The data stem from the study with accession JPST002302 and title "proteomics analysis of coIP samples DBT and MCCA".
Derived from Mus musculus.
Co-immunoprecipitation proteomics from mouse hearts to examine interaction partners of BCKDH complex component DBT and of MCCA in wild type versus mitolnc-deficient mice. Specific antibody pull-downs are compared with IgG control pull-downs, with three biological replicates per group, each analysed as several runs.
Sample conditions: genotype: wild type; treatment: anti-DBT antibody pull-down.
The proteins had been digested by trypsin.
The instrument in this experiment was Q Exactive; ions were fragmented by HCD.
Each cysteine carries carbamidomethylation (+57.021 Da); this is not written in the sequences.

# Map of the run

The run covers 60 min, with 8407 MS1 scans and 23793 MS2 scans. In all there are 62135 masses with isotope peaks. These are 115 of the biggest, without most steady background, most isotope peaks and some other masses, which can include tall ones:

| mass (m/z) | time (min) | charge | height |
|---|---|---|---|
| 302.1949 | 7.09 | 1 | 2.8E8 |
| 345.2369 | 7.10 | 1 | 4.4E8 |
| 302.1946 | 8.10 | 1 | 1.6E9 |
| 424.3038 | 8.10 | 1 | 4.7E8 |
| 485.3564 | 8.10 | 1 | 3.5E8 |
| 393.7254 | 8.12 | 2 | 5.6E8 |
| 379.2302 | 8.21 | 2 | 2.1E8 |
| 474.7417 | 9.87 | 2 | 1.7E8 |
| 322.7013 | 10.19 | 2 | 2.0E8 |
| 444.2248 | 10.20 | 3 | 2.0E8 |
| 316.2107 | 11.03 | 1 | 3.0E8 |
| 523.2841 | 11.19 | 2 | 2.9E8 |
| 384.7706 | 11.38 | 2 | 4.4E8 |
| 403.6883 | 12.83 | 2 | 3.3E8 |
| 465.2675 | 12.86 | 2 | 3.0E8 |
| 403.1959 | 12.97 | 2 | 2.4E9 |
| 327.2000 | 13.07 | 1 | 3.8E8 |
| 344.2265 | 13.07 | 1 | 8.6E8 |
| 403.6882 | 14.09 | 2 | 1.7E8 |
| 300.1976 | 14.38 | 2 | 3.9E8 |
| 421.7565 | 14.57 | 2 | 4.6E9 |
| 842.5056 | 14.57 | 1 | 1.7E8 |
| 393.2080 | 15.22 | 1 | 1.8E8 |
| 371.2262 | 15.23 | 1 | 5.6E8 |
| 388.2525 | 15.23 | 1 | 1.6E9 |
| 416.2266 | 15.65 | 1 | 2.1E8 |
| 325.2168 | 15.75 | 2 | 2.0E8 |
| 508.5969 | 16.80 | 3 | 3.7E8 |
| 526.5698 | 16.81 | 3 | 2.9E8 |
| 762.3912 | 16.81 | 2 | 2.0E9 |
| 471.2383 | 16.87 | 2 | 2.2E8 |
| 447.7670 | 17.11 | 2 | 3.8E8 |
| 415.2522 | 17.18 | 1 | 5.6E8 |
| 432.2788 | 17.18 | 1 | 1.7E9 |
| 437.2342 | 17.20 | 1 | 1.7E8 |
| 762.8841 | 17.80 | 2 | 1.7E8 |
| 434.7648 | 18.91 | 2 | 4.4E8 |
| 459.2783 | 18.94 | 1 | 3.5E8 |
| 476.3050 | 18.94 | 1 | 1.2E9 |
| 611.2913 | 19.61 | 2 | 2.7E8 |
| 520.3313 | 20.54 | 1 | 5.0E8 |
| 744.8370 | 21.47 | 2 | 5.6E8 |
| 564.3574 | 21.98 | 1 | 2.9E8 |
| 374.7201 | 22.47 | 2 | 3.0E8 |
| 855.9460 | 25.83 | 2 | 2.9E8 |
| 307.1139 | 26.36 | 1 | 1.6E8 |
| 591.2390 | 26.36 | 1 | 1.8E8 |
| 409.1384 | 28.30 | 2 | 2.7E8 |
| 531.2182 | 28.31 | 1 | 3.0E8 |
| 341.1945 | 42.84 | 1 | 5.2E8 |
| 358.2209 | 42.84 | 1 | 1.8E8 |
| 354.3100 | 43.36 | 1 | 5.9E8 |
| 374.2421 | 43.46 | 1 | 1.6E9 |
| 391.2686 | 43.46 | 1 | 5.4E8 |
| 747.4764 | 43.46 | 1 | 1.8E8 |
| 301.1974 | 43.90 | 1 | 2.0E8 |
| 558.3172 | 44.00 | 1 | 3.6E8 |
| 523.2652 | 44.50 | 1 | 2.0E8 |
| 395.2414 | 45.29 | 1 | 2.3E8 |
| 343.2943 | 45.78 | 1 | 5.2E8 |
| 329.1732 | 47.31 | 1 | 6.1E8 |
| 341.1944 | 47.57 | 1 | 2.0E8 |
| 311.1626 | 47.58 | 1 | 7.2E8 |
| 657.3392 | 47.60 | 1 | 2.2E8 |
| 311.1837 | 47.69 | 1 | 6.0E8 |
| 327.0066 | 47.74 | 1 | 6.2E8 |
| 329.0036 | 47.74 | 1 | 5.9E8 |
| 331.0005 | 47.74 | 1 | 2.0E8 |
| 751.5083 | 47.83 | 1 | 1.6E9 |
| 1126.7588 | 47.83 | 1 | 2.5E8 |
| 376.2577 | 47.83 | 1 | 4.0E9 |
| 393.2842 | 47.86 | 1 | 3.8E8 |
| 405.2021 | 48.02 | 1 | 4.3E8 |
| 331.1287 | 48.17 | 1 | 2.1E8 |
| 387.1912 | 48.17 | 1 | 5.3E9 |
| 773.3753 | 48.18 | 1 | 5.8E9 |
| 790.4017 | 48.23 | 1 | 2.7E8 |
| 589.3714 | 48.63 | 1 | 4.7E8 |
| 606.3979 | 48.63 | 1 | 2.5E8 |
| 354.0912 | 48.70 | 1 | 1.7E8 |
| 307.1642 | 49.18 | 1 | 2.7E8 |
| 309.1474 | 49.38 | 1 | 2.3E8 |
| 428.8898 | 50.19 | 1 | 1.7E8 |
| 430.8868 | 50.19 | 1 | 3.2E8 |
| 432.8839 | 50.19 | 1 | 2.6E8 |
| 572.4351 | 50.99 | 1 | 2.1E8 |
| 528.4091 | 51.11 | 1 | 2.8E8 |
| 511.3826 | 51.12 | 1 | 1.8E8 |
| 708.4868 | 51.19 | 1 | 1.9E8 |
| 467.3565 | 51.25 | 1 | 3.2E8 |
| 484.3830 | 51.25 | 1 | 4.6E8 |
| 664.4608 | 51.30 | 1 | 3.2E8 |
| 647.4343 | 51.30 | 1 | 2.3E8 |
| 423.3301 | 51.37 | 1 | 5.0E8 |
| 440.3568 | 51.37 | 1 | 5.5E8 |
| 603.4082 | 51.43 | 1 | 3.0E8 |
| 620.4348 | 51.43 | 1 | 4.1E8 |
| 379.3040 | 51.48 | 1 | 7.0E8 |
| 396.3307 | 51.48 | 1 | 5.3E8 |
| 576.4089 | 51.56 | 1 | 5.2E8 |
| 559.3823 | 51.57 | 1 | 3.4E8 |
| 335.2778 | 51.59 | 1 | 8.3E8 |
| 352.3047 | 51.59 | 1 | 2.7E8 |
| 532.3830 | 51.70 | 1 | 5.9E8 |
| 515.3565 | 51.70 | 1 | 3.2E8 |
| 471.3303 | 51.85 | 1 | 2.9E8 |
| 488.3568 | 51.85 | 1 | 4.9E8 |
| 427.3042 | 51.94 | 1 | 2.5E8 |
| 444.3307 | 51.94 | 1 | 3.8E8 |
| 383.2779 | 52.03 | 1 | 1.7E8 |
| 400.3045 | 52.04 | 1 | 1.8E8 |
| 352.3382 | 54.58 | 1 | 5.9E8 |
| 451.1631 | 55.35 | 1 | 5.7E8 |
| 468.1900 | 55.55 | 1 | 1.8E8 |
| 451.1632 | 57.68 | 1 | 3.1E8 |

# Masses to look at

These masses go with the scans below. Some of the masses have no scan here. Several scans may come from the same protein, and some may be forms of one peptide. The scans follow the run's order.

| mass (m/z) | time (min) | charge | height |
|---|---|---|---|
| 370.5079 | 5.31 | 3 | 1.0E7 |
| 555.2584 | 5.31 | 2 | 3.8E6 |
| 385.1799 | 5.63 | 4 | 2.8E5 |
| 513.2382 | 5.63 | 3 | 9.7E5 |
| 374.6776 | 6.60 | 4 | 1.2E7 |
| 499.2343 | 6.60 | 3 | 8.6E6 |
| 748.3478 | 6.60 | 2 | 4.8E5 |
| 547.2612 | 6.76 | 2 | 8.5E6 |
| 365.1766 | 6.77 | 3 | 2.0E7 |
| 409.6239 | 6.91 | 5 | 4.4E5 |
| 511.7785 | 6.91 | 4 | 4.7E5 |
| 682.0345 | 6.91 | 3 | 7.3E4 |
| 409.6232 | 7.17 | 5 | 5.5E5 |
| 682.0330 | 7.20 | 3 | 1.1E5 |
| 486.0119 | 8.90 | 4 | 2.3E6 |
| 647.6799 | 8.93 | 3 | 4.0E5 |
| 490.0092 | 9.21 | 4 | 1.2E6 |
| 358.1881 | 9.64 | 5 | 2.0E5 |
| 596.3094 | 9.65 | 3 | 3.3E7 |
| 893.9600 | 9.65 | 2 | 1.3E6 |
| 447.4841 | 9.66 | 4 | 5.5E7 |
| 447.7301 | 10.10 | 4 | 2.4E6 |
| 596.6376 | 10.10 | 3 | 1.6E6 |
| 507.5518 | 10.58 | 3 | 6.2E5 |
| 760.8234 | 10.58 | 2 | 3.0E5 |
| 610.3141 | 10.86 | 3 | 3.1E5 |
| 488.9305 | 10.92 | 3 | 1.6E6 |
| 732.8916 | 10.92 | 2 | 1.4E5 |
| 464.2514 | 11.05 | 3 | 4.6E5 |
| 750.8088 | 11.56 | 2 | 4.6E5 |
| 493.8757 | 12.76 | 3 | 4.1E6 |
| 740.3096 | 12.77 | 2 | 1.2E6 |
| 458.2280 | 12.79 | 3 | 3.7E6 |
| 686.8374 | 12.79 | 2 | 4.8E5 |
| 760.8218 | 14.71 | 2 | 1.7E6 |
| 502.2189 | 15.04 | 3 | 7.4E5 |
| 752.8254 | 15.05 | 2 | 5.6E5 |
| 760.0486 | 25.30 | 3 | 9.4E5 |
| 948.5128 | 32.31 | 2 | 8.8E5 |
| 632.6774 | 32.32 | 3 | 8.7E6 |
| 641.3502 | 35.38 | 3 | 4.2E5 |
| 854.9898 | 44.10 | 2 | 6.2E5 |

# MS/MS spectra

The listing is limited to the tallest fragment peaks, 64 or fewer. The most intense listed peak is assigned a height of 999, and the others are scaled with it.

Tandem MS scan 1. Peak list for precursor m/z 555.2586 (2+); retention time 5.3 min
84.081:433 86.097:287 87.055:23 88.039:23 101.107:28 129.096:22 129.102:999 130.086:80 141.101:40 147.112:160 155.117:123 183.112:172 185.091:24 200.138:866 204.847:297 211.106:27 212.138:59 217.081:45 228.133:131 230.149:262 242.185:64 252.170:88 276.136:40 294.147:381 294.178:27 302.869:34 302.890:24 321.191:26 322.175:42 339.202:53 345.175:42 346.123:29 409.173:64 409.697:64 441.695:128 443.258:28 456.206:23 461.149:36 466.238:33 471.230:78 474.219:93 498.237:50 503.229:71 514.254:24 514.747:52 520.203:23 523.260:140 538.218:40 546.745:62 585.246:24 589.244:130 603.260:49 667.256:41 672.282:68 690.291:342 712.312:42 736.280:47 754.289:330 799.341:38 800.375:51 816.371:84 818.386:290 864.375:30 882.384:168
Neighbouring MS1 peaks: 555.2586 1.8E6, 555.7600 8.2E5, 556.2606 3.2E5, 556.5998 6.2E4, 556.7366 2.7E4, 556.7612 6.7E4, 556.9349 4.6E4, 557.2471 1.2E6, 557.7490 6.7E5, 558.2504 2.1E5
Matched peaks: y1 +K (147.112), y2 +M[Oxidation] (294.147), y3 +D (409.173), y4 +E (538.218), y5 +E (667.256), y6 +S (754.289), y7 +K (882.384), y7^2+ (441.695), y8^2+ +L (498.237), b2 +NL (228.133), b4 +KS (443.258), b7 +EED (816.371), y1-H2O (129.102), y1-NH3 (130.086), y2-CH4SO (230.149), y2-H2O (276.136), y3-CH4SO (345.175), y4-CH4SO (474.219), y4-H2O (520.203), y5-CH4SO (603.260), y6-CH4SO (690.291), y6-H2O (736.280), y7-CH4SO (818.386), y7-H2O (864.375), y7-CH4SO^2+ (409.697), y8-CH4SO^2+ (466.238), b2-NH3 (211.106), b3-NH3 (339.202), b7-NH3 (799.341), a1 (87.055), a2 (200.138), prec-CH4SO^2+ (523.260), prec-NH3^2+ (546.745), int. SE (217.081), int. LK (242.185), int. SEE (346.123), int. SEED (461.149), imm(K-NH3) (84.081), imm(L/I) (86.097), imm(D) (88.039), imm(K) (101.107)
Proposed peptides:
1. NLKSEEDM[Oxidation]K | 0.99
Source protein: Myoglobin (Mb, P04247)

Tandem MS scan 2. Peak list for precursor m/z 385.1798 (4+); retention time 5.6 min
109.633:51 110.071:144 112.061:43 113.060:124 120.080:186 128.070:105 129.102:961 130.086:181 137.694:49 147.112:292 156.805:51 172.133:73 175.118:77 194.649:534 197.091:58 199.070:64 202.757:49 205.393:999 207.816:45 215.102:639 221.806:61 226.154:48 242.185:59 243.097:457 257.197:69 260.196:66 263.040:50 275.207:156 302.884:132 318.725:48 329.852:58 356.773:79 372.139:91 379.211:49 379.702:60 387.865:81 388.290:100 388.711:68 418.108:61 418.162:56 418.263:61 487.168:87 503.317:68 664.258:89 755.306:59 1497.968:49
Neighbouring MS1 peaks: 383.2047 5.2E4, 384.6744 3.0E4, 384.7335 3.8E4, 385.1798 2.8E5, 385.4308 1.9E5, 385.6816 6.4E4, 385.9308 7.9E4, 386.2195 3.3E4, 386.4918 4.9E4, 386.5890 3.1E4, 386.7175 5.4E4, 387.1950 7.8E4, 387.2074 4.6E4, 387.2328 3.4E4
Matched peaks: y1 +K (147.112), y2 +K (275.207), y3 +L (388.290), y3^2+ (194.649), y4 +D (503.317), y7^2+ +GSE (388.711), b2 +[Delta:H(2)C(2)]-SE (243.097), b3 +E (372.139), b4 +D (487.168), y1-H2O (129.102), y1-NH3 (130.086), y2-H2O (257.197), y7-H2O^2+ (379.702), a2 (215.102)
Proposed peptides:
1. [Delta:H(2)C(2)]-SEEDM[Oxidation]KGSEDLKK | 0.85
Source protein: Myoglobin (Mb, P04247)

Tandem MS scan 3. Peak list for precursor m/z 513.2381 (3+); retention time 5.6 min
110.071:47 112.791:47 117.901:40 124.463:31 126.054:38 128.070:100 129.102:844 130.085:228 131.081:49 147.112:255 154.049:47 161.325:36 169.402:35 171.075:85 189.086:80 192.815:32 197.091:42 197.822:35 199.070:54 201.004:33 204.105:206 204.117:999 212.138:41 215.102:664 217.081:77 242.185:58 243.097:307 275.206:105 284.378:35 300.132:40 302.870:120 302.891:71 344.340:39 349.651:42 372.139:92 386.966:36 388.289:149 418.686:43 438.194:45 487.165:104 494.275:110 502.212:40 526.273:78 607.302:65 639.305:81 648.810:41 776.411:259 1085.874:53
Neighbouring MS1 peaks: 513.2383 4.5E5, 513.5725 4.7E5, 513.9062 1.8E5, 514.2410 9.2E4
The same neutral mass as scan 2, at another charge and at about the same time. Recurring here: scan 2's b2, b3, b4, y1, y2 and y3.
Matched peaks: y1 +K (147.112), y2 +K (275.206), y3 +L (388.289), y7 (776.411), y9^2+ +M[Oxidation]K (526.273), b2 +[Delta:H(2)C(2)]-SE (243.097), b3 +E (372.139), b4 +D (487.165), y1-H2O (129.102), y1-NH3 (130.085), y9-CH4SO^2+ (494.275), y11-H2O^2+ (639.305), a2 (215.102)
Proposed peptides:
1. [Delta:H(2)C(2)]-SEEDM[Oxidation]KGSEDLKK | 0.85
Source protein: Myoglobin (Mb, P04247)

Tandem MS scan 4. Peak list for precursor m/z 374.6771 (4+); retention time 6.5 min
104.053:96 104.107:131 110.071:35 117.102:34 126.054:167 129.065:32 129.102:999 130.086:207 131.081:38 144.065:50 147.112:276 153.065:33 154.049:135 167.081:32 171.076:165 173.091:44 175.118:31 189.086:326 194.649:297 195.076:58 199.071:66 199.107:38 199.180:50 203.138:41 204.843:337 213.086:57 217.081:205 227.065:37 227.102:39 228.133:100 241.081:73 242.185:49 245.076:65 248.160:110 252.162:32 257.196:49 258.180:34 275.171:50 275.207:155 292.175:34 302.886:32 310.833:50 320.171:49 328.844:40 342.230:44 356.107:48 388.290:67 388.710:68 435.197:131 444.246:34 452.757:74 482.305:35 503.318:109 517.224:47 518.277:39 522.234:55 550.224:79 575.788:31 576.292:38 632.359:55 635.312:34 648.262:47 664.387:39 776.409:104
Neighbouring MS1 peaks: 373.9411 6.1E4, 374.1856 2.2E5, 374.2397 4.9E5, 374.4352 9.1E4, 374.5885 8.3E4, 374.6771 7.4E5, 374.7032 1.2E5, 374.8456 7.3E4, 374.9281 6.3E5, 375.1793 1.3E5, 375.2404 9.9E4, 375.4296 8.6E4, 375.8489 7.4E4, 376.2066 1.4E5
Compared with scan 2, this peptide measures about 42.01 Da lighter. Recurring here: scan 2's y1, y2, y3, y3^2+, y4 and y7^2+.
Matched peaks: y1 +K (147.112), y2 +K (275.207), y3 +L (388.290), y3^2+ (194.649), y4 +D (503.318), y4^2+ (252.162), y5 +E (632.359), y7 +GS (776.409), y7^2+ (388.710), y8^2+ +K (452.757), y9^2+ +M (518.277), y10^2+ +D (575.788), b2 +SE (217.081), y1-H2O (129.102), y1-NH3 (130.086), y2-H2O (257.196), y2-NH3 (258.180), y8-NH3^2+ (444.246), b2-H2O (199.071), a2 (189.086), imm(M) (104.053), y10^2+ isotope (576.292)
Proposed peptides:
1. SEEDMKGSEDLKK | 0.99
Source protein: Myoglobin (Mb, P04247)

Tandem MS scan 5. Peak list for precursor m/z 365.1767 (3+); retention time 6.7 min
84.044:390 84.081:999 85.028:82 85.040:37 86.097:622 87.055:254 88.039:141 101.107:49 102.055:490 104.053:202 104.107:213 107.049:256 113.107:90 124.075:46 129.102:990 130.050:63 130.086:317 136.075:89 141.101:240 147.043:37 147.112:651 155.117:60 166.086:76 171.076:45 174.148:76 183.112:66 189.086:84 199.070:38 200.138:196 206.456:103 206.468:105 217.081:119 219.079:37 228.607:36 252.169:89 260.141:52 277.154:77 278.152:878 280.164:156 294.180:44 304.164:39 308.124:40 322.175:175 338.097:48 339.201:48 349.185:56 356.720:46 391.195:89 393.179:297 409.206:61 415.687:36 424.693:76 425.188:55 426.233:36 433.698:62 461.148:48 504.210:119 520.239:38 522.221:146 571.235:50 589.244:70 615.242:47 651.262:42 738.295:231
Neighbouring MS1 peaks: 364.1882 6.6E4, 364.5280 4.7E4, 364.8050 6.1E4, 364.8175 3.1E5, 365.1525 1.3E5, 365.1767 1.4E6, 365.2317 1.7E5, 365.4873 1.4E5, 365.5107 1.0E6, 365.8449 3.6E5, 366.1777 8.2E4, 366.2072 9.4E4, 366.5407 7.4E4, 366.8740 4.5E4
Relative to scan 1, this peptide measures about 15.99 Da lighter. Recurring here: scan 1's y1. Shifted by that mass: that scan's y2 to 278.152, y3 to 393.179, y4 to 522.221, y5 to 651.262, y6 to 738.295.
Matched peaks: y1 +K (147.112), y2 +M (278.152), y3 +D (393.179), y4 +E (522.221), y5 +E (651.262), y6 +S (738.295), y7^2+ +K (433.698), y1-H2O (129.102), y1-NH3 (130.086), y2-H2O (260.141), y4-H2O (504.210), y7-H2O^2+ (424.693), y7-NH3^2+ (425.188), b3-NH3 (339.201), b4-NH3 (426.233), a1 (87.055), a2 (200.138), int. SE-CO (189.086), int. SE-H2O (199.070), int. SE (217.081), int. SEED (461.148), imm(E-H2O) (84.044), imm(K-NH3) (84.081), imm(L/I) (86.097), imm(D) (88.039), imm(K) (101.107), imm(E) (102.055), imm(M) (104.053)
Proposed peptides:
1. NLKSEEDMK | 0.99
Source protein: Myoglobin (Mb, P04247)

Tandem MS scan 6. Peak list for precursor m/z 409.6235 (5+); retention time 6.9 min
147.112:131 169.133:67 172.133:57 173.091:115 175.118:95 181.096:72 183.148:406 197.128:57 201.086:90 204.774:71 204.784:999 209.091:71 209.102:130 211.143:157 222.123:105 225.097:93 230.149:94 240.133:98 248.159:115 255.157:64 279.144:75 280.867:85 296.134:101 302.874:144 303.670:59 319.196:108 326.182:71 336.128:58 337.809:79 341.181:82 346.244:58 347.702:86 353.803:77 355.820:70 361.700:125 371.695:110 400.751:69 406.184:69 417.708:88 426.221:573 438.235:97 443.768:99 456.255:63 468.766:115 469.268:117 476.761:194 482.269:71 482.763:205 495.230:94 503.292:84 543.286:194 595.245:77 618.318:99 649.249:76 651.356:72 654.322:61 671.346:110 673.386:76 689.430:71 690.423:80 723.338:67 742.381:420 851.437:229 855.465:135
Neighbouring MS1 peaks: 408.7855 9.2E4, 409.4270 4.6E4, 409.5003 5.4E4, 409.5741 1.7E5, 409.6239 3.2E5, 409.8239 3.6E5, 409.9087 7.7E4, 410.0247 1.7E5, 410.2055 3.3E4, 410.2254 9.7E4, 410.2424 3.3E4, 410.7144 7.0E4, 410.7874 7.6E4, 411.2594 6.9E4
Matched peaks: y1 +K (147.112), y2 +T (248.159), y3 +A (319.196), y4 +H (456.255), y5 +S (543.286), y6 +Q (671.346), y7 +A (742.381), y7^2+ (371.695), y8 +L (855.465), y9^2+ +P (476.761), b6 (651.356), b6^2+ (326.182), b7^2+ +A (361.700), b8 +E (851.437), b8^2+ (426.221), b9^2+ +I (482.763), y2-H2O (230.149), y6-NH3 (654.322), b8-NH3^2+ (417.708), int. SHA (296.134)
Proposed peptides:
1. KKGQ[Deamidated]HAAEIQPLAQSHATK | 0.85
Source protein: Myoglobin (Mb, P04247)

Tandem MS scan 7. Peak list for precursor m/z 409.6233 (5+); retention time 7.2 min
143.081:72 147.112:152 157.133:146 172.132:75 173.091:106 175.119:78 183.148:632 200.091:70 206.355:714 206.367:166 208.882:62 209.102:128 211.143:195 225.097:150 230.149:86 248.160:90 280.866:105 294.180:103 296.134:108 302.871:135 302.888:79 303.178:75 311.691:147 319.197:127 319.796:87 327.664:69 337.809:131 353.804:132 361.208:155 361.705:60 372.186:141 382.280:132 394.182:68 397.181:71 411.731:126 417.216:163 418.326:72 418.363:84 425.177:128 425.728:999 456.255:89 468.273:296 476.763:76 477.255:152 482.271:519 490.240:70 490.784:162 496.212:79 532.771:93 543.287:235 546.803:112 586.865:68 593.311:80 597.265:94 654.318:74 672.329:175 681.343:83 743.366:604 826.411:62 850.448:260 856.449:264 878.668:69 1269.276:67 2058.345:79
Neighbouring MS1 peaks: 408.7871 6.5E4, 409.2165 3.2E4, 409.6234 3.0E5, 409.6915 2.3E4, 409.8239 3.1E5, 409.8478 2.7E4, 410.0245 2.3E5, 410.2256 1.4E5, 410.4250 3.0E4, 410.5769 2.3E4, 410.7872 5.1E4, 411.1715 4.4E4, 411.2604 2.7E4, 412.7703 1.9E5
The same precursor as scan 6 and at about the same time. A modification may sit on another residue here, which would move the fragments between the two sites. Recurring here: scan 6's y1, y2, y3, y4 and y5.
Matched peaks: y1 +K (147.112), y2 +T (248.160), y3 +A (319.197), y4 +H (456.255), y5 +S (543.287), y6 +Q[Deamidated] (672.329), y7 +A (743.366), y7^2+ (372.186), y8 +L (856.449), y9^2+ +P (477.255), b7^2+ (361.208), b8 +E (850.448), b8^2+ (425.728), b9^2+ +I (482.271), y2-H2O (230.149), y6-H2O (654.318), y6-H2O^2+ (327.664), y10-NH3^2+ (532.771), b8-NH3^2+ (417.216), int. AA (143.081), int. AT (173.091), int. PL-CO (183.148), int. HA (209.102), int. PL (211.143), int. SH (225.097), int. SHA (296.134), int. GQHA (394.182), int. SHAT (397.181), int. AQ[Deamidated]SH (425.177)
Proposed peptides:
1. KKGQHAAEIQPLAQ[Deamidated]SHATK | 0.99
Source protein: Myoglobin (Mb, P04247)

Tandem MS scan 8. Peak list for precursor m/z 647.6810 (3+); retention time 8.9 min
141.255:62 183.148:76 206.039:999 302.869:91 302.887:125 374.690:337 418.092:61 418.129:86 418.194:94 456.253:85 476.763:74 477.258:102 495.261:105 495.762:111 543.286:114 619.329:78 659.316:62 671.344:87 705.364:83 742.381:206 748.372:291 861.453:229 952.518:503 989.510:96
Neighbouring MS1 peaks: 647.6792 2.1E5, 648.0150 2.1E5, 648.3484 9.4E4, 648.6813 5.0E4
Relative to scan 6, this peptide measures about 103.06 Da lighter. Shared peaks include scan 6's y4, y5, y6, y7 and y9^2+. Moved by the same mass, divided by the ion's charge: scan 6's b8 to 748.372 (b7 here), b8^2+ to 374.690 (b7^2+ here).
Matched peaks: y4 (456.253), y5 +S (543.286), y6 +Q (671.344), y7 +A (742.381), y9 +PL (952.518), y9^2+ (476.763), b4 (477.258), b6 +AA (619.329), b7 +E (748.372), b7^2+ (374.690), b8 +I (861.453), b9 +Q (989.510), b9^2+ (495.261), b9^2+ isotope (495.762)
Proposed peptides:
1. [Delta:H(2)C(2)]-KGQHAAEIQPLAQSHATK | 0.85
Source protein: Myoglobin (Mb, P04247)

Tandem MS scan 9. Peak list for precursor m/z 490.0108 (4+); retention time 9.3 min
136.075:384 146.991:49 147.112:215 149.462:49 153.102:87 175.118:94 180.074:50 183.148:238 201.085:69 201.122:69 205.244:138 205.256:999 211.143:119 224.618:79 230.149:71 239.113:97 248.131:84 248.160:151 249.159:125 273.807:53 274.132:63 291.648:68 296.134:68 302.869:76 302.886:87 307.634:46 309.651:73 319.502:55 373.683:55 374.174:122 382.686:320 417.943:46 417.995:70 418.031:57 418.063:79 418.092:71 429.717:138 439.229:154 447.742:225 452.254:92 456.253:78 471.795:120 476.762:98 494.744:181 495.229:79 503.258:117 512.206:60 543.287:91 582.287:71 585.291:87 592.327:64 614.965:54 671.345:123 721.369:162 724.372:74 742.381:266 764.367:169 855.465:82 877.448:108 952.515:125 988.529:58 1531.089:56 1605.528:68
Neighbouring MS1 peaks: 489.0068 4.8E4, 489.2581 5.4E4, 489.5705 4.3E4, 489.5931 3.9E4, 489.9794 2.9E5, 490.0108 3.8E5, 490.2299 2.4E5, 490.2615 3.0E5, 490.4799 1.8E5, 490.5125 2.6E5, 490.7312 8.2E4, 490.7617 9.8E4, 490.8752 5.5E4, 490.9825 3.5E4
Compared with scan 8, this peptide measures about 15.99 Da heavier. Recurring here: that scan's y4, y5, y6, y7, y9 and y9^2+. Moved by the same mass, divided by the ion's charge: scan 8's b7 to 764.367, b7^2+ to 382.686, b8 to 877.448, b9^2+ to 503.258.
Matched peaks: y1 +K (147.112), y2 +T (248.160), y4 +HA (456.253), y5 +S (543.287), y6 +Q (671.345), y7 +A (742.381), y7^3+ (248.131), y8 +L (855.465), y9 +P (952.515), y9^2+ (476.762), b7 (764.367), b7^2+ (382.686), b8 +I (877.448), b8^2+ (439.229), b9^2+ +Q (503.258), y2-H2O (230.149), y7-H2O (724.372), b5-NH3^2+ (274.132), b6-NH3^2+ (309.651), b7-H2O^2+ (373.683), b7-NH3^2+ (374.174), b9-NH3^2+ (494.744), int. SHA (296.134)
Proposed peptides:
1. [Acetyl]-KGQHAAEIQPLAQSHATK | 0.75
Source protein: Myoglobin (Mb, P04247), if the peptide is right

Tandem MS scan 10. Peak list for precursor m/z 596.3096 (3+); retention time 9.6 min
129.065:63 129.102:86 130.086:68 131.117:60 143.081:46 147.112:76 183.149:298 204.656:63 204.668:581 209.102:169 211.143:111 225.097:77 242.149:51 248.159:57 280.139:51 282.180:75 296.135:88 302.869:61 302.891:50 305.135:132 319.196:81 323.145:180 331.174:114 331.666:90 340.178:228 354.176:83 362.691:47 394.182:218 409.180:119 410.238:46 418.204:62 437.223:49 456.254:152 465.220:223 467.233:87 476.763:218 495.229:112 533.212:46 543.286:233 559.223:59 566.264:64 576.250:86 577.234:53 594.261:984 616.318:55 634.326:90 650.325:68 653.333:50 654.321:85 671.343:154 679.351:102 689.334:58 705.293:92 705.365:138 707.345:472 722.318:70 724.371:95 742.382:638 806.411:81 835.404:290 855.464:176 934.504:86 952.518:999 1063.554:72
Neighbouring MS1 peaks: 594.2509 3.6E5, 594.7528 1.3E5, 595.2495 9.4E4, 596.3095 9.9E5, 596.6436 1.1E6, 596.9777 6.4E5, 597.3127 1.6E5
Against scan 8, the neutral mass is about 154.11 Da lighter. Shared peaks include that scan's y4, y5, y6, y7, y9 and y9^2+. Moved by the same mass: that scan's b4 to 323.145 (b3 here), b6 to 465.220 (b5 here), b7 to 594.261 (b6 here), b8 to 707.345 (b7 here), b9 to 835.404 (b8 here).
Matched peaks: y1 +K (147.112), y2 +T (248.159), y3 +A (319.196), y4 +H (456.254), y5 +S (543.286), y6 +Q (671.343), y7 +A (742.382), y8 +L (855.464), y9 +P (952.518), y9^2+ (476.763), b3 +GQH (323.145), b4 +A (394.182), b5 +A (465.220), b6 +E (594.261), b7 +I (707.345), b7^2+ (354.176), b8 +Q (835.404), b8^2+ (418.204), y1-H2O (129.102), y1-NH3 (130.086), y6-H2O (653.333), y6-NH3 (654.321), y7-H2O (724.371), y7-H2O^2+ (362.691), y9-H2O (934.504), y10-NH3 (1063.554), b3-H2O (305.135), b6-H2O (576.250), b6-NH3 (577.234), b7-H2O (689.334), a5 (437.223), a6 (566.264), a7 (679.351), int. AA (143.081), int. PL-CO (183.149), int. HA (209.102), int. PL (211.143), int. SH (225.097), int. IQ (242.149), int. HAA (280.139), int. PLA (282.180), int. SHA (296.135), int. HAAE (409.180), int. QPLA (410.238), int. PLAQSH (634.326)
Proposed peptides:
1. GQHAAEIQPLAQSHATK | 0.99
Source protein: Myoglobin (Mb, P04247)

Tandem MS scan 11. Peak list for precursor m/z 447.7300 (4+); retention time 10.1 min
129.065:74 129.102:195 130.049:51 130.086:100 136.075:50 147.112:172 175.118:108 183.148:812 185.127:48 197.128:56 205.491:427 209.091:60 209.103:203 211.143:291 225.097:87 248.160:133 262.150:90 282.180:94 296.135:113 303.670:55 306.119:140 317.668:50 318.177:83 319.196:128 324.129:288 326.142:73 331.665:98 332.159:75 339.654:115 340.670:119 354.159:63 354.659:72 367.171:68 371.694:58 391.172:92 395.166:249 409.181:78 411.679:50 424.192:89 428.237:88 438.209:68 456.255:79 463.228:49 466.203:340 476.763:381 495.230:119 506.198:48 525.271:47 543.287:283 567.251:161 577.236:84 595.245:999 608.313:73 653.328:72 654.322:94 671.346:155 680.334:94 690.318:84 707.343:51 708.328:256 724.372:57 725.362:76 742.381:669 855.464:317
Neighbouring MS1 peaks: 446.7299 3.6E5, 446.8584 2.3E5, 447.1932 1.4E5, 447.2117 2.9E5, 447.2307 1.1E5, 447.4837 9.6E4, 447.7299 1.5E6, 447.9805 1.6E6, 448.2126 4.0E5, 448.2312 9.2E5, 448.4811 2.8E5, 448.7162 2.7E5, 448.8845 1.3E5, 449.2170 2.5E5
Compared with scan 10, this peptide measures about 0.98 Da heavier. The peaks in common include scan 10's y2, y3, y4, y5, y6, y7, y8 and y9^2+. Shifted by that mass: scan 10's b3 to 324.129, b4 to 395.166, b5 to 466.203, b6 to 595.245, b7 to 708.328.
Matched peaks: y1 +K (147.112), y2 +T (248.160), y3 +A (319.196), y4 +H (456.255), y5 +S (543.287), y6 +Q (671.346), y7 +A (742.381), y7^2+ (371.694), y8 +L (855.464), y8^2+ (428.237), y9^2+ +P (476.763), y9^3+ (318.177), b3 +GQ[Deamidated]H (324.129), b4 +A (395.166), b5 +A (466.203), b6 +E (595.245), b7 +I (708.328), y1-H2O (129.102), y1-NH3 (130.086), y5-H2O (525.271), y6-H2O (653.328), y6-NH3 (654.322), y7-H2O (724.372), b3-H2O (306.119), b6-H2O (577.236), b7-H2O (690.318), a3 (296.135), a4 (367.171), a5 (438.209), a6 (567.251), a7 (680.334), int. PL-CO (183.148), int. LA (185.127), int. HA (209.103), int. PL (211.143), int. SH (225.097), int. PLA (282.180), int. Q[Deamidated]HAA (409.181), int. AQSH (424.192)
Proposed peptides:
1. GQ[Deamidated]HAAEIQPLAQSHATK | 0.95
Source protein: Myoglobin (Mb, P04247)

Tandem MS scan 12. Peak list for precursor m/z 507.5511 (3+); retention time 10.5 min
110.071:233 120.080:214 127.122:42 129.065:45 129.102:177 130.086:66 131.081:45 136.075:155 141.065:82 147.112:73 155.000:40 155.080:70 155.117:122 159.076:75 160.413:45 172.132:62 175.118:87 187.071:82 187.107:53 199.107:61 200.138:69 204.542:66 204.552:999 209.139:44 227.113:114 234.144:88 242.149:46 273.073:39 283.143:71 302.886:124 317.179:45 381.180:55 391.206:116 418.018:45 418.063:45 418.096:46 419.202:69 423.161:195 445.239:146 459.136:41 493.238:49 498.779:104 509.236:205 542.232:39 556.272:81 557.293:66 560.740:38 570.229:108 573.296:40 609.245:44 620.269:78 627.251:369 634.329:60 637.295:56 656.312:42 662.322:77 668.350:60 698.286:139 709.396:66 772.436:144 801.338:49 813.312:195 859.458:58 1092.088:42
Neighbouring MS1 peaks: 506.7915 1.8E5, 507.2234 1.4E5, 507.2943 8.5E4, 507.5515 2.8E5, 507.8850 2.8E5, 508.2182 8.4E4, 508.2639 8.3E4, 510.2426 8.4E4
Matched peaks: y1 +K (147.112), y2 +S (234.144), y3 +M[Oxidation] (381.180), y5 +GA (509.236), y6 +Q (637.295), b4 (423.161), b5 +F (570.229), b6 +G (627.251), b7 +A (698.286), b8 +D (813.312), y1-H2O (129.102), y1-NH3 (130.086), y3-CH4SO (317.179), y5-CH4SO (445.239), y6-CH4SO (573.296), y6-NH3 (620.269), b6-H2O (609.245), a5 (542.232), imm(H) (110.071), imm(F) (120.080)
Proposed peptides:
1. [Delta:H(2)C(2)]-HSGDFGADAQGAM[Oxidation]SK | 0.85
Source protein: Myoglobin (Mb, P04247)

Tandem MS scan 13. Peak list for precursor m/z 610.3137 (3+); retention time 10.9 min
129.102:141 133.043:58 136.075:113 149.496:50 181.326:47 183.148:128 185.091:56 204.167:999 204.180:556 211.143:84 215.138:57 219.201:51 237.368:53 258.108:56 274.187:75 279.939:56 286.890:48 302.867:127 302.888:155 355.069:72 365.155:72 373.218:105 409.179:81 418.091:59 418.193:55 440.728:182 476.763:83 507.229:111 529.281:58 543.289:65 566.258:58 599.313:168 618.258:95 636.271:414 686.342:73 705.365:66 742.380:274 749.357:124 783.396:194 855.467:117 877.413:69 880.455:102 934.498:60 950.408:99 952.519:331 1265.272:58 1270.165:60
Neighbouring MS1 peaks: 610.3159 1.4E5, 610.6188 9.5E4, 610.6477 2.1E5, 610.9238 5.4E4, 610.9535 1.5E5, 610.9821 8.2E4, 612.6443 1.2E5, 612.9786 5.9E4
Relative to scan 10, the neutral mass is about 42.01 Da heavier. The peaks in common include scan 10's y5, y7, y8, y9 and y9^2+. Shifted by that mass: that scan's b3 to 365.155, b5 to 507.229, b6 to 636.271, b7 to 749.357, b8 to 877.413.
Matched peaks: y5 (543.289), y7 +AQ (742.380), y8 +L (855.467), y9 +P (952.519), y9^2+ (476.763), b3 +[Acetyl]-GQH (365.155), b5 +AA (507.229), b6 +E (636.271), b7 +I (749.357), b8 +Q (877.413), y1-H2O (129.102), y9-H2O (934.498), b6-H2O (618.258), int. HAAE (409.179)
Proposed peptides:
1. [Acetyl]-GQHAAEIQPLAQSHATK | 0.75
Source protein: Myoglobin (Mb, P04247), if the peptide is right

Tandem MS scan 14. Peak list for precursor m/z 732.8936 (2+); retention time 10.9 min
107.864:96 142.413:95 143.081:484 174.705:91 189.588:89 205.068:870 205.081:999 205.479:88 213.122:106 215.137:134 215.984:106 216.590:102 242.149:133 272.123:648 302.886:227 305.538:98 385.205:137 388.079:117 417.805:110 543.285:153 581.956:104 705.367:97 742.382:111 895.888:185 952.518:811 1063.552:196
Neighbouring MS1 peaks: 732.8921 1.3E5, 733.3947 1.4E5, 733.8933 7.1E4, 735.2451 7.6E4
Against scan 10, the neutral mass is about 322.13 Da lighter. Recurring here: scan 10's y5, y7 and y9. Moved by the same mass: that scan's b5 to 143.081 (b2 here), b6 to 272.123 (b3 here), b7 to 385.205 (b4 here).
Matched peaks: y5 (543.285), y7 +AQ (742.382), y9 +PL (952.518), b2 +AA (143.081), b3 +E (272.123), b4 +I (385.205), y10-NH3 (1063.552)
Proposed peptides:
1. AAEIQPLAQSHATK | 0.90
Source protein: Myoglobin (Mb, P04247)

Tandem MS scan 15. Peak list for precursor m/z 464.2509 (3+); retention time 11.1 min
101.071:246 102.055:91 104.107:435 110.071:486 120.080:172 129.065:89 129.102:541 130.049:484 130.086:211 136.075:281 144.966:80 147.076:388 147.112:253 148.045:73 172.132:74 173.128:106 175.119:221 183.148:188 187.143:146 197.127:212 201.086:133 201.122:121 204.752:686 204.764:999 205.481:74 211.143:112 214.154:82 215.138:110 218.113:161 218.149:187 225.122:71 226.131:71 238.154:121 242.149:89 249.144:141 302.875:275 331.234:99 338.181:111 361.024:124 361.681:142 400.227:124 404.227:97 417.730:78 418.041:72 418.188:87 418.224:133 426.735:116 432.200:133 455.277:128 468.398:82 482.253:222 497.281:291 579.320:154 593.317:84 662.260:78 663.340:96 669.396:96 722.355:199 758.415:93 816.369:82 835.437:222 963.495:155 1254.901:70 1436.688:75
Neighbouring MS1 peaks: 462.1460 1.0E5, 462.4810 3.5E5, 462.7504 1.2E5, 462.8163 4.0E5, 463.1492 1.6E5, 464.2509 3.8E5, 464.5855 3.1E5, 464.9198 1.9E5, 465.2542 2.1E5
Matched peaks: y1 +Q (147.076), y2 +A (218.113), y6 (669.396), b6 (593.317), b7 +E (722.355), b7^2+ (361.681), b8 +I (835.437), b8^2+ (418.224), b9 +Q (963.495), b9^2+ (482.253), y1-H2O (129.065), y1-NH3 (130.049), y2-NH3 (201.086), imm(Q) (101.071), imm(E) (102.055), imm(H) (110.071)
Proposed peptides:
1. KGQHAAEIQPLAQ | 0.99
Source protein: Myoglobin (Mb, P04247)

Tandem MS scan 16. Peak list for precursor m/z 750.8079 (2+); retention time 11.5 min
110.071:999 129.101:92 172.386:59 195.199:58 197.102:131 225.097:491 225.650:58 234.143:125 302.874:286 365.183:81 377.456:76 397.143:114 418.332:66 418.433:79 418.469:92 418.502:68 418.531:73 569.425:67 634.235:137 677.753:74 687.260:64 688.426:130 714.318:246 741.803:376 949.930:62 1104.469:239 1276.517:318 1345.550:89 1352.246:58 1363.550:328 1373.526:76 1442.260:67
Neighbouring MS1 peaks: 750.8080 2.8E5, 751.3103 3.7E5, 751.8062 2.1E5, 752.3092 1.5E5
Matched peaks: y2 +SK (234.143), y3 +M (365.183), y11 (1104.469), y13 +GD (1276.517), y14 +S (1363.550), b2 +HS (225.097), b4 +GD (397.143), b13^2+ (634.235), b14^2+ +S (677.753), y1-H2O (129.101), y14-H2O (1345.550), a2 (197.102), prec-H2O^2+ (741.803), imm(H) (110.071)
Proposed peptides:
1. HSGDFGADAQGAMSK with a sodium ion in place of a proton (+21.982 Da) (unlocalised) | 0.40
Source protein: Myoglobin (Mb, P04247), if the peptide is right

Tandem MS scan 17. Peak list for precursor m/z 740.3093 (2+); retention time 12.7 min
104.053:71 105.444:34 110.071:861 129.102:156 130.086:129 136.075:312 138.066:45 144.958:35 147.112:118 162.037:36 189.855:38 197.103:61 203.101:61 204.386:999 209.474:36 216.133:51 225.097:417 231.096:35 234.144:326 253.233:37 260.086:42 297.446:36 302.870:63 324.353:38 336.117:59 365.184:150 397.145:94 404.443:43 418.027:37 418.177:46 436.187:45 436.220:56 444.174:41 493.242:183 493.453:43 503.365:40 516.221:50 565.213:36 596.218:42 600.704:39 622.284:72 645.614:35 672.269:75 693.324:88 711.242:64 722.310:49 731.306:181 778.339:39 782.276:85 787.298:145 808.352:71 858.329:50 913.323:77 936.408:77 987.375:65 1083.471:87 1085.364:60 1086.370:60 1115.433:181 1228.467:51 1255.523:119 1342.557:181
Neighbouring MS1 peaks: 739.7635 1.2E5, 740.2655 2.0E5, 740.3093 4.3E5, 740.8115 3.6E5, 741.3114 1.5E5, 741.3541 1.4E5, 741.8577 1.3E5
Matched peaks: y1 +K (147.112), y2 +S (234.144), y3 +M (365.184), y4 +A (436.220), y5 +G (493.242), y6 +Q[Deamidated] (622.284), y7 +A (693.324), y8 +D (808.352), y10 +GA (936.408), y11 +F (1083.471), y13 +GD (1255.523), y14 +S (1342.557), b2 +HS (225.097), b4 +GD (397.145), b7 +FGA (672.269), b8 +D (787.298), b9 +A (858.329), b10 +Q[Deamidated] (987.375), b12 +GA (1115.433), y1-H2O (129.102), y1-NH3 (130.086), y2-H2O (216.133), b13-H2O (1228.467), a2 (197.103), prec-H2O^2+ (731.306), int. SGD (260.086), imm(M) (104.053), imm(H) (110.071)
Proposed peptides:
1. HSGDFGADAQ[Deamidated]GAMSK | 0.99
Source protein: Myoglobin (Mb, P04247)

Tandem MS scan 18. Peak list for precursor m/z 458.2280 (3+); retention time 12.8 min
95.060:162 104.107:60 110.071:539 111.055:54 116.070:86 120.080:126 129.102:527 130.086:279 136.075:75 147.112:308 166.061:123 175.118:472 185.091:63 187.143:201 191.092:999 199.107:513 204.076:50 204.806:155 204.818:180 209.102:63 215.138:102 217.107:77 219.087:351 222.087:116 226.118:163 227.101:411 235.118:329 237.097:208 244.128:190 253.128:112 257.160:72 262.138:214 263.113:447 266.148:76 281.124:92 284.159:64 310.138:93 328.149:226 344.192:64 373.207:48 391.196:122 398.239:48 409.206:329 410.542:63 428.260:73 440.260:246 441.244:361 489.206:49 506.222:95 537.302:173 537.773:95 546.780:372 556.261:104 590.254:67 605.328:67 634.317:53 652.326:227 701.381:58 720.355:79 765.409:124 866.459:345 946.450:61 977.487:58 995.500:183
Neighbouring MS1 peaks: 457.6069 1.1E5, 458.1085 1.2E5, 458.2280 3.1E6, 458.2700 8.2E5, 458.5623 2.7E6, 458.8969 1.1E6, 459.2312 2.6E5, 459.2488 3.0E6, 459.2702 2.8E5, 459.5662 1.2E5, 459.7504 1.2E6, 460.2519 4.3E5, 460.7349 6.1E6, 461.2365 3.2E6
Matched peaks: y1 +K (147.112), y2 +D (262.138), y3 +F (409.206), y4 +K (537.302), y5 +D (652.326), y6 +L (765.409), y7 +T (866.459), y8 +E (995.500), y9^2+ +P (546.780), y10^3+ +H (410.542), b2 +[Acetyl]-TH (281.124), y1-H2O (129.102), y1-NH3 (130.086), y2-H2O (244.128), y3-H2O (391.196), y5-H2O (634.317), y8-H2O (977.487), y9-H2O^2+ (537.773), b2-H2O (263.113), b4-H2O (489.206), b5-H2O (590.254), b8-H2O (946.450), a1 (116.070), a2 (253.128), int. PET-H2O (310.138), int. PET (328.149), int. DKFD (506.222), int. PETLD (556.261), imm(H) (110.071), imm(F) (120.080)
Proposed peptides:
1. [Acetyl]-THPETLDKFDK | 0.90
Source protein: Myoglobin (Mb, P04247)

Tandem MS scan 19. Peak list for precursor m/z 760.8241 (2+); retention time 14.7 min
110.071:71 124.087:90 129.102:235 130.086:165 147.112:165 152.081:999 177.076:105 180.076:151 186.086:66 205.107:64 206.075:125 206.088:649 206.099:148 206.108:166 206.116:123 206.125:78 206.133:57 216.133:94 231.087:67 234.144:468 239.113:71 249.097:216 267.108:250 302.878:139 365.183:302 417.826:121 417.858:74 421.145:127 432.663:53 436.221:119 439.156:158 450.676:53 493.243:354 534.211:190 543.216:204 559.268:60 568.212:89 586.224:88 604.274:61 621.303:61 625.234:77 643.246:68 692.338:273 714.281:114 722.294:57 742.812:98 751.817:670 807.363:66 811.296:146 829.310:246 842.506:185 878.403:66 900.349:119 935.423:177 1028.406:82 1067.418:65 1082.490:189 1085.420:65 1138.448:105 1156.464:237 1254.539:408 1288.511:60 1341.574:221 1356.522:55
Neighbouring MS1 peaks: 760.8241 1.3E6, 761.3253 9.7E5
Against scan 17, this peptide measures about 41.03 Da heavier. The peaks in common include that scan's y1, y2, y3, y4 and y5. Moved by the same mass: scan 17's b10 to 1028.406, b12 to 1156.464.
Matched peaks: y1 +K (147.112), y2 +S (234.144), y3 +M (365.183), y4 +A (436.221), y5 +G (493.243), y6 +Q (621.303), y7 +A (692.338), y8 +D (807.363), y9 +A (878.403), y10 +G (935.423), y11 +F (1082.490), y13 +GD (1254.539), y14 +S (1341.574), b1 +[Acetyl]-H (180.076), b2 +S (267.108), b4 +GD (439.156), b5 +F (586.224), b6 +G (643.246), b7 +A (714.281), b8 +D (829.310), b9 +A (900.349), b9^2+ (450.676), b10 +Q (1028.406), b11 +G (1085.420), b11^2+ (543.216), b12 +A (1156.464), y1-H2O (129.102), y1-NH3 (130.086), y2-H2O (216.133), y6-NH3 (604.274), b2-H2O (249.097), b4-H2O (421.145), b5-H2O (568.212), b6-H2O (625.234), b8-H2O (811.296), b11-H2O (1067.418), b11-H2O^2+ (534.211), b12-H2O (1138.448), b14-H2O (1356.522), a1 (152.081), a2 (239.113), prec-H2O^2+ (751.817), int. QG (186.086), imm(H) (110.071)
Proposed peptides:
1. [Acetyl]-HSGDFGADAQGAMSK | 0.75
Source protein: Myoglobin (Mb, P04247), if the peptide is right

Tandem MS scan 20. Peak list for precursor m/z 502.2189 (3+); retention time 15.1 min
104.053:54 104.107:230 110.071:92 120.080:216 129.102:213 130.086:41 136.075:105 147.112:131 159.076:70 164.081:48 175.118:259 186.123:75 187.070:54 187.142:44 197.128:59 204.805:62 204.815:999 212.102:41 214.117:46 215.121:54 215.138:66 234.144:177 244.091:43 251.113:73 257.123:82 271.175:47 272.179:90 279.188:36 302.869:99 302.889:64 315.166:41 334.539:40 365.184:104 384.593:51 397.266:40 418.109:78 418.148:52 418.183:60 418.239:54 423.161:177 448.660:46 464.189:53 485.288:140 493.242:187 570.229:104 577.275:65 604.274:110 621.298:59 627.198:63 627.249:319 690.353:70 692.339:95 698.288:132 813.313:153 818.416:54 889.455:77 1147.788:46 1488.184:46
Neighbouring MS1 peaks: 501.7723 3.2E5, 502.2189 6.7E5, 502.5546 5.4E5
Relative to scan 12, this peptide measures about 16.00 Da lighter. Shared peaks include that scan's b4, b5, b6, b7, b8, y1 and y2. Moved by the same mass: that scan's y3 to 365.184, y5 to 493.242, y6 to 621.298.
Matched peaks: y1 +K (147.112), y2 +S (234.144), y3 +M (365.184), y5 +GA (493.242), y6 +Q (621.298), y7 +A (692.339), b1 +[Delta:H(2)C(2)]-H (164.081), b2 +S (251.113), b4 +GD (423.161), b5 +F (570.229), b6 +G (627.249), b7 +A (698.288), b8 +D (813.313), y1-H2O (129.102), y1-NH3 (130.086), y6-NH3 (604.274), int. GAD (244.091), int. AQG (257.123), imm(M) (104.053), imm(H) (110.071), imm(F) (120.080)
Proposed peptides:
1. [Delta:H(2)C(2)]-HSGDFGADAQGAMSK | 0.85
Source protein: Myoglobin (Mb, P04247)

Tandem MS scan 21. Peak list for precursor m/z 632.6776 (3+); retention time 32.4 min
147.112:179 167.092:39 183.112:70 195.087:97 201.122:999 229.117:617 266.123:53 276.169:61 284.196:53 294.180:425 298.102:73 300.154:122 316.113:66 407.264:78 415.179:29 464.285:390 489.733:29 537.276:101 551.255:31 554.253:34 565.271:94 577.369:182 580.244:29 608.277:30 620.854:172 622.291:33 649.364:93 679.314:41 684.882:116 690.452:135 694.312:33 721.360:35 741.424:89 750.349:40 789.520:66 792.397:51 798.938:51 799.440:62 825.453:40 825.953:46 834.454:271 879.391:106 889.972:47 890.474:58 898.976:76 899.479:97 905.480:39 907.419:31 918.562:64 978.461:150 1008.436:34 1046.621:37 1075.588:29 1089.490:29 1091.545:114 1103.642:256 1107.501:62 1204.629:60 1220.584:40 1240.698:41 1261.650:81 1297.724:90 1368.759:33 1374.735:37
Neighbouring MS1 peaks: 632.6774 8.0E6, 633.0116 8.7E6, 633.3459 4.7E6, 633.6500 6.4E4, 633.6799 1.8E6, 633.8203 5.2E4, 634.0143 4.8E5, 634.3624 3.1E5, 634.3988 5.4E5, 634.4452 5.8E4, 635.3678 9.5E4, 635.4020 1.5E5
Matched peaks: y1 +K (147.112), y2 +F (294.180), y3 +L (407.264), y4 +G (464.285), y5 +I (577.369), y6 +L (690.452), y7 +V (789.520), y8 +E (918.562), y9 +Q (1046.621), y10 +G (1103.642), y11 +H (1240.698), y11^2+ (620.854), y12 +G (1297.724), y12^2+ (649.364), y13 +A (1368.759), y13^2+ (684.882), y14^2+ +L (741.424), y15^2+ +D (798.938), y16^2+ +A (834.454), y17^2+ +E (898.976), b2 +VE (229.117), b3 +A (300.154), b4 +D (415.179), b10 (978.461), b10^2+ (489.733), b11 +E (1107.501), b11^2+ (554.253), y2-H2O (276.169), y16-H2O^2+ (825.453), y17-H2O^2+ (889.972), b11-H2O (1089.490), a2 (201.122), int. GH-CO (167.092), int. GH (195.087), int. AGH (266.123), int. LIG (284.196), int. EAD-H2O (298.102), int. EAD (316.113), y15^2+ isotope (799.440), y16-H2O^2+ isotope (825.953), y17-H2O^2+ isotope (890.474), y17^2+ isotope (899.479)
Proposed peptides:
1. VEADLAGHGQEVLIGLFK | 0.99
Source protein: Myoglobin (Mb, P04247)

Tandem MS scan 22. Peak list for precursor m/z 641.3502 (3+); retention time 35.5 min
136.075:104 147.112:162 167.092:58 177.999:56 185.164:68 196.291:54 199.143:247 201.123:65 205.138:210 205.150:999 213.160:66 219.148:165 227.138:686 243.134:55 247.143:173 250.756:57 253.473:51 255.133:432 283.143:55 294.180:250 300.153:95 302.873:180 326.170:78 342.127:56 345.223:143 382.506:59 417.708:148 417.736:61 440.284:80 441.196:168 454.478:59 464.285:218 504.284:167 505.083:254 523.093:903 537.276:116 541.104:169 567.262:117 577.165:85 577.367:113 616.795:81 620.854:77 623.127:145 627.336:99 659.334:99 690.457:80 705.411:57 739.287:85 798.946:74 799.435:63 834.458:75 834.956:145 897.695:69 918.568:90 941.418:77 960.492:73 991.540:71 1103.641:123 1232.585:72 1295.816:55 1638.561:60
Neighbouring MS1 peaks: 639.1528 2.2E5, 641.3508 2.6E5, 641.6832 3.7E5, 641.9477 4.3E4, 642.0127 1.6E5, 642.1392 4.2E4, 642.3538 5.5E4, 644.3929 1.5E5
Against scan 21, this peptide measures about 26.02 Da heavier. Recurring here: that scan's y2, y4, y5, y6, y8, y10, y11^2+ and y16^2+. Shifted by that mass, divided by the ion's charge: that scan's b2 to 255.133, b3 to 326.170, b4 to 441.196, b11^2+ to 567.262.
Matched peaks: y1 +K (147.112), y2 +F (294.180), y4 +GL (464.285), y5 +I (577.367), y6 +L (690.457), y8 +EV (918.568), y10 +GQ (1103.641), y11^2+ +H (620.854), y16^2+ (834.458), b2 +[Delta:H(2)C(2)]-VE (255.133), b3 +A (326.170), b4 +D (441.196), b11^2+ (567.262), b12 +V (1232.585), b12^2+ (616.795), a2 (227.138), int. ADL (300.153), y16^2+ isotope (834.956)
Proposed peptides:
1. [Delta:H(2)C(2)]-VEADLAGHGQEVLIGLFK | 0.80
Source protein: Myoglobin (Mb, P04247), if the peptide is right

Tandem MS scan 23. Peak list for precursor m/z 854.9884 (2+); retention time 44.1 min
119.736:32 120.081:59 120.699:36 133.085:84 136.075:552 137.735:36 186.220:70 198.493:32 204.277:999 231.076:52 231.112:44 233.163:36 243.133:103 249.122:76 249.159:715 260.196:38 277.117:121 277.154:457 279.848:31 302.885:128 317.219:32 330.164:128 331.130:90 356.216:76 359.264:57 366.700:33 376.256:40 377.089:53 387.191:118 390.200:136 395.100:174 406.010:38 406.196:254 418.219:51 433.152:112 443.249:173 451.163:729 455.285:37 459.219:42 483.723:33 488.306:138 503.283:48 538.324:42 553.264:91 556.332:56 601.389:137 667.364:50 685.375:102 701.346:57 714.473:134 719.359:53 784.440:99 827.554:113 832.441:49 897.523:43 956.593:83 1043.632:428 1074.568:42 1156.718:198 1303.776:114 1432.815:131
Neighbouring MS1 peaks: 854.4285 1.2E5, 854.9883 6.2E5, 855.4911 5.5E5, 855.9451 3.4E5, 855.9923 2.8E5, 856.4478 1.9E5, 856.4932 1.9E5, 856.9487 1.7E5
Matched peaks: y2 +LK (260.196), y3 +V (359.264), y4 +E (488.306), y5 +I (601.389), y6 +I (714.473), y7 +I (827.554), y8 +E (956.593), y9 +S (1043.632), y10 +I (1156.718), y11 +F (1303.776), y12 +E (1432.815), b2 +YL (277.154), b3 +E (406.196), b4 +F (553.264), a2 (249.159), int. LE (243.133), int. EF-CO (249.122), int. EF (277.117), int. ISE (330.164), int. EII (356.216), int. LEF (390.200), int. ISEI (443.249), int. IIEV (455.285), int. LEFI (503.283), imm(F) (120.081), imm(Y) (136.075)
Proposed peptides:
1. YLEFISEIIIEVLK | 0.99
Source protein: Myoglobin (Mb, P04247)

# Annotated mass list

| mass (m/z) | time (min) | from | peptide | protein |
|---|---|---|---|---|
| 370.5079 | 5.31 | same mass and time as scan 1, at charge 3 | NLKSEEDM[Oxidation]K | Mb |
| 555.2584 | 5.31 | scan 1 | NLKSEEDM[Oxidation]K | Mb |
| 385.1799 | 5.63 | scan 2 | [Delta:H(2)C(2)]-SEEDM[Oxidation]KGSEDLKK | Mb |
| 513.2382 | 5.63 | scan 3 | [Delta:H(2)C(2)]-SEEDM[Oxidation]KGSEDLKK | Mb |
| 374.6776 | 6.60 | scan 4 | SEEDMKGSEDLKK | Mb |
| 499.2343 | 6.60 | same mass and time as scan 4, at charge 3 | SEEDMKGSEDLKK | Mb |
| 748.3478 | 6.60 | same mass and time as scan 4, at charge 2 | SEEDMKGSEDLKK | Mb |
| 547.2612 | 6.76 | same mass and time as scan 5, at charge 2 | NLKSEEDMK | Mb |
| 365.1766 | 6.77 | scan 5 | NLKSEEDMK | Mb |
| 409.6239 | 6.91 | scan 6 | KKGQ[Deamidated]HAAEIQPLAQSHATK | Mb |
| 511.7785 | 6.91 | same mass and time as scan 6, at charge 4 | KKGQ[Deamidated]HAAEIQPLAQSHATK | Mb |
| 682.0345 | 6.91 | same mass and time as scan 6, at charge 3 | KKGQ[Deamidated]HAAEIQPLAQSHATK | Mb |
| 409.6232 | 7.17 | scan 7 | KKGQHAAEIQPLAQ[Deamidated]SHATK | Mb |
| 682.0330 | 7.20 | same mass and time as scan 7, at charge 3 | KKGQHAAEIQPLAQ[Deamidated]SHATK | Mb |
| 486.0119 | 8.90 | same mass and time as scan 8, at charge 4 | [Delta:H(2)C(2)]-KGQHAAEIQPLAQSHATK | Mb |
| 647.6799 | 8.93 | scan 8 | [Delta:H(2)C(2)]-KGQHAAEIQPLAQSHATK | Mb |
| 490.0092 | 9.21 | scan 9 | [Acetyl]-KGQHAAEIQPLAQSHATK (uncertain) | Mb, if the peptide is right |
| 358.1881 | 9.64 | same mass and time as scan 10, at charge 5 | GQHAAEIQPLAQSHATK | Mb |
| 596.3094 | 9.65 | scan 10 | GQHAAEIQPLAQSHATK | Mb |
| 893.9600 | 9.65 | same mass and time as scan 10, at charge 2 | GQHAAEIQPLAQSHATK | Mb |
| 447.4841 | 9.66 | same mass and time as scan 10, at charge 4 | GQHAAEIQPLAQSHATK | Mb |
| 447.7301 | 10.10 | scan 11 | GQ[Deamidated]HAAEIQPLAQSHATK | Mb |
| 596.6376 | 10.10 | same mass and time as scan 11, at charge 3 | GQ[Deamidated]HAAEIQPLAQSHATK | Mb |
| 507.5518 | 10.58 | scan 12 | [Delta:H(2)C(2)]-HSGDFGADAQGAM[Oxidation]SK | Mb |
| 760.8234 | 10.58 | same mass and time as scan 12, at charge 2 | [Delta:H(2)C(2)]-HSGDFGADAQGAM[Oxidation]SK | Mb |
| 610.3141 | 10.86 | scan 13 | [Acetyl]-GQHAAEIQPLAQSHATK (uncertain) | Mb, if the peptide is right |
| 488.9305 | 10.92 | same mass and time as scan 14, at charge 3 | AAEIQPLAQSHATK | Mb |
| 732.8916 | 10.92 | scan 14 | AAEIQPLAQSHATK | Mb |
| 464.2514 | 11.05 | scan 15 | KGQHAAEIQPLAQ | Mb |
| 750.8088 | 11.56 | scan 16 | HSGDFGADAQGAMSK with a sodium ion in place of a proton (+21.982 Da); the site is not settled (only a guess) | Mb, if the peptide is right |
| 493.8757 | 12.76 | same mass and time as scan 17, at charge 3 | HSGDFGADAQ[Deamidated]GAMSK | Mb |
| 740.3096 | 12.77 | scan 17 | HSGDFGADAQ[Deamidated]GAMSK | Mb |
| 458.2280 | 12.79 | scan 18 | [Acetyl]-THPETLDKFDK | Mb |
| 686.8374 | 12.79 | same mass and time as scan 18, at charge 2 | [Acetyl]-THPETLDKFDK | Mb |
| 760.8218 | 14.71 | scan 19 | [Acetyl]-HSGDFGADAQGAMSK (uncertain) | Mb, if the peptide is right |
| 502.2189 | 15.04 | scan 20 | [Delta:H(2)C(2)]-HSGDFGADAQGAMSK | Mb |
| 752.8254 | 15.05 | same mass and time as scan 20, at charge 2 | [Delta:H(2)C(2)]-HSGDFGADAQGAMSK | Mb |
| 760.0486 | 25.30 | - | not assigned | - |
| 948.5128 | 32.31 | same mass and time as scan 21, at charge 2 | VEADLAGHGQEVLIGLFK | Mb |
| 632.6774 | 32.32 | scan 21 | VEADLAGHGQEVLIGLFK | Mb |
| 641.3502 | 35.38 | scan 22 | [Delta:H(2)C(2)]-VEADLAGHGQEVLIGLFK (uncertain) | Mb, if the peptide is right |
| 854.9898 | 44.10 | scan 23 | YLEFISEIIIEVLK | Mb |

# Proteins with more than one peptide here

- Scans 1, 2, 3, 4, 5, 6, 7, 8, 10, 11, 12, 14, 15, 17, 18, 20, 21 and 23: 11 peptides of Myoglobin (Mb, P04247). These scans cover residues 18-46, 49-64, 79-97, 104-117 and 120-134 of its 154 residues. Scans 9, 13, 16, 19 and 22 may belong here too.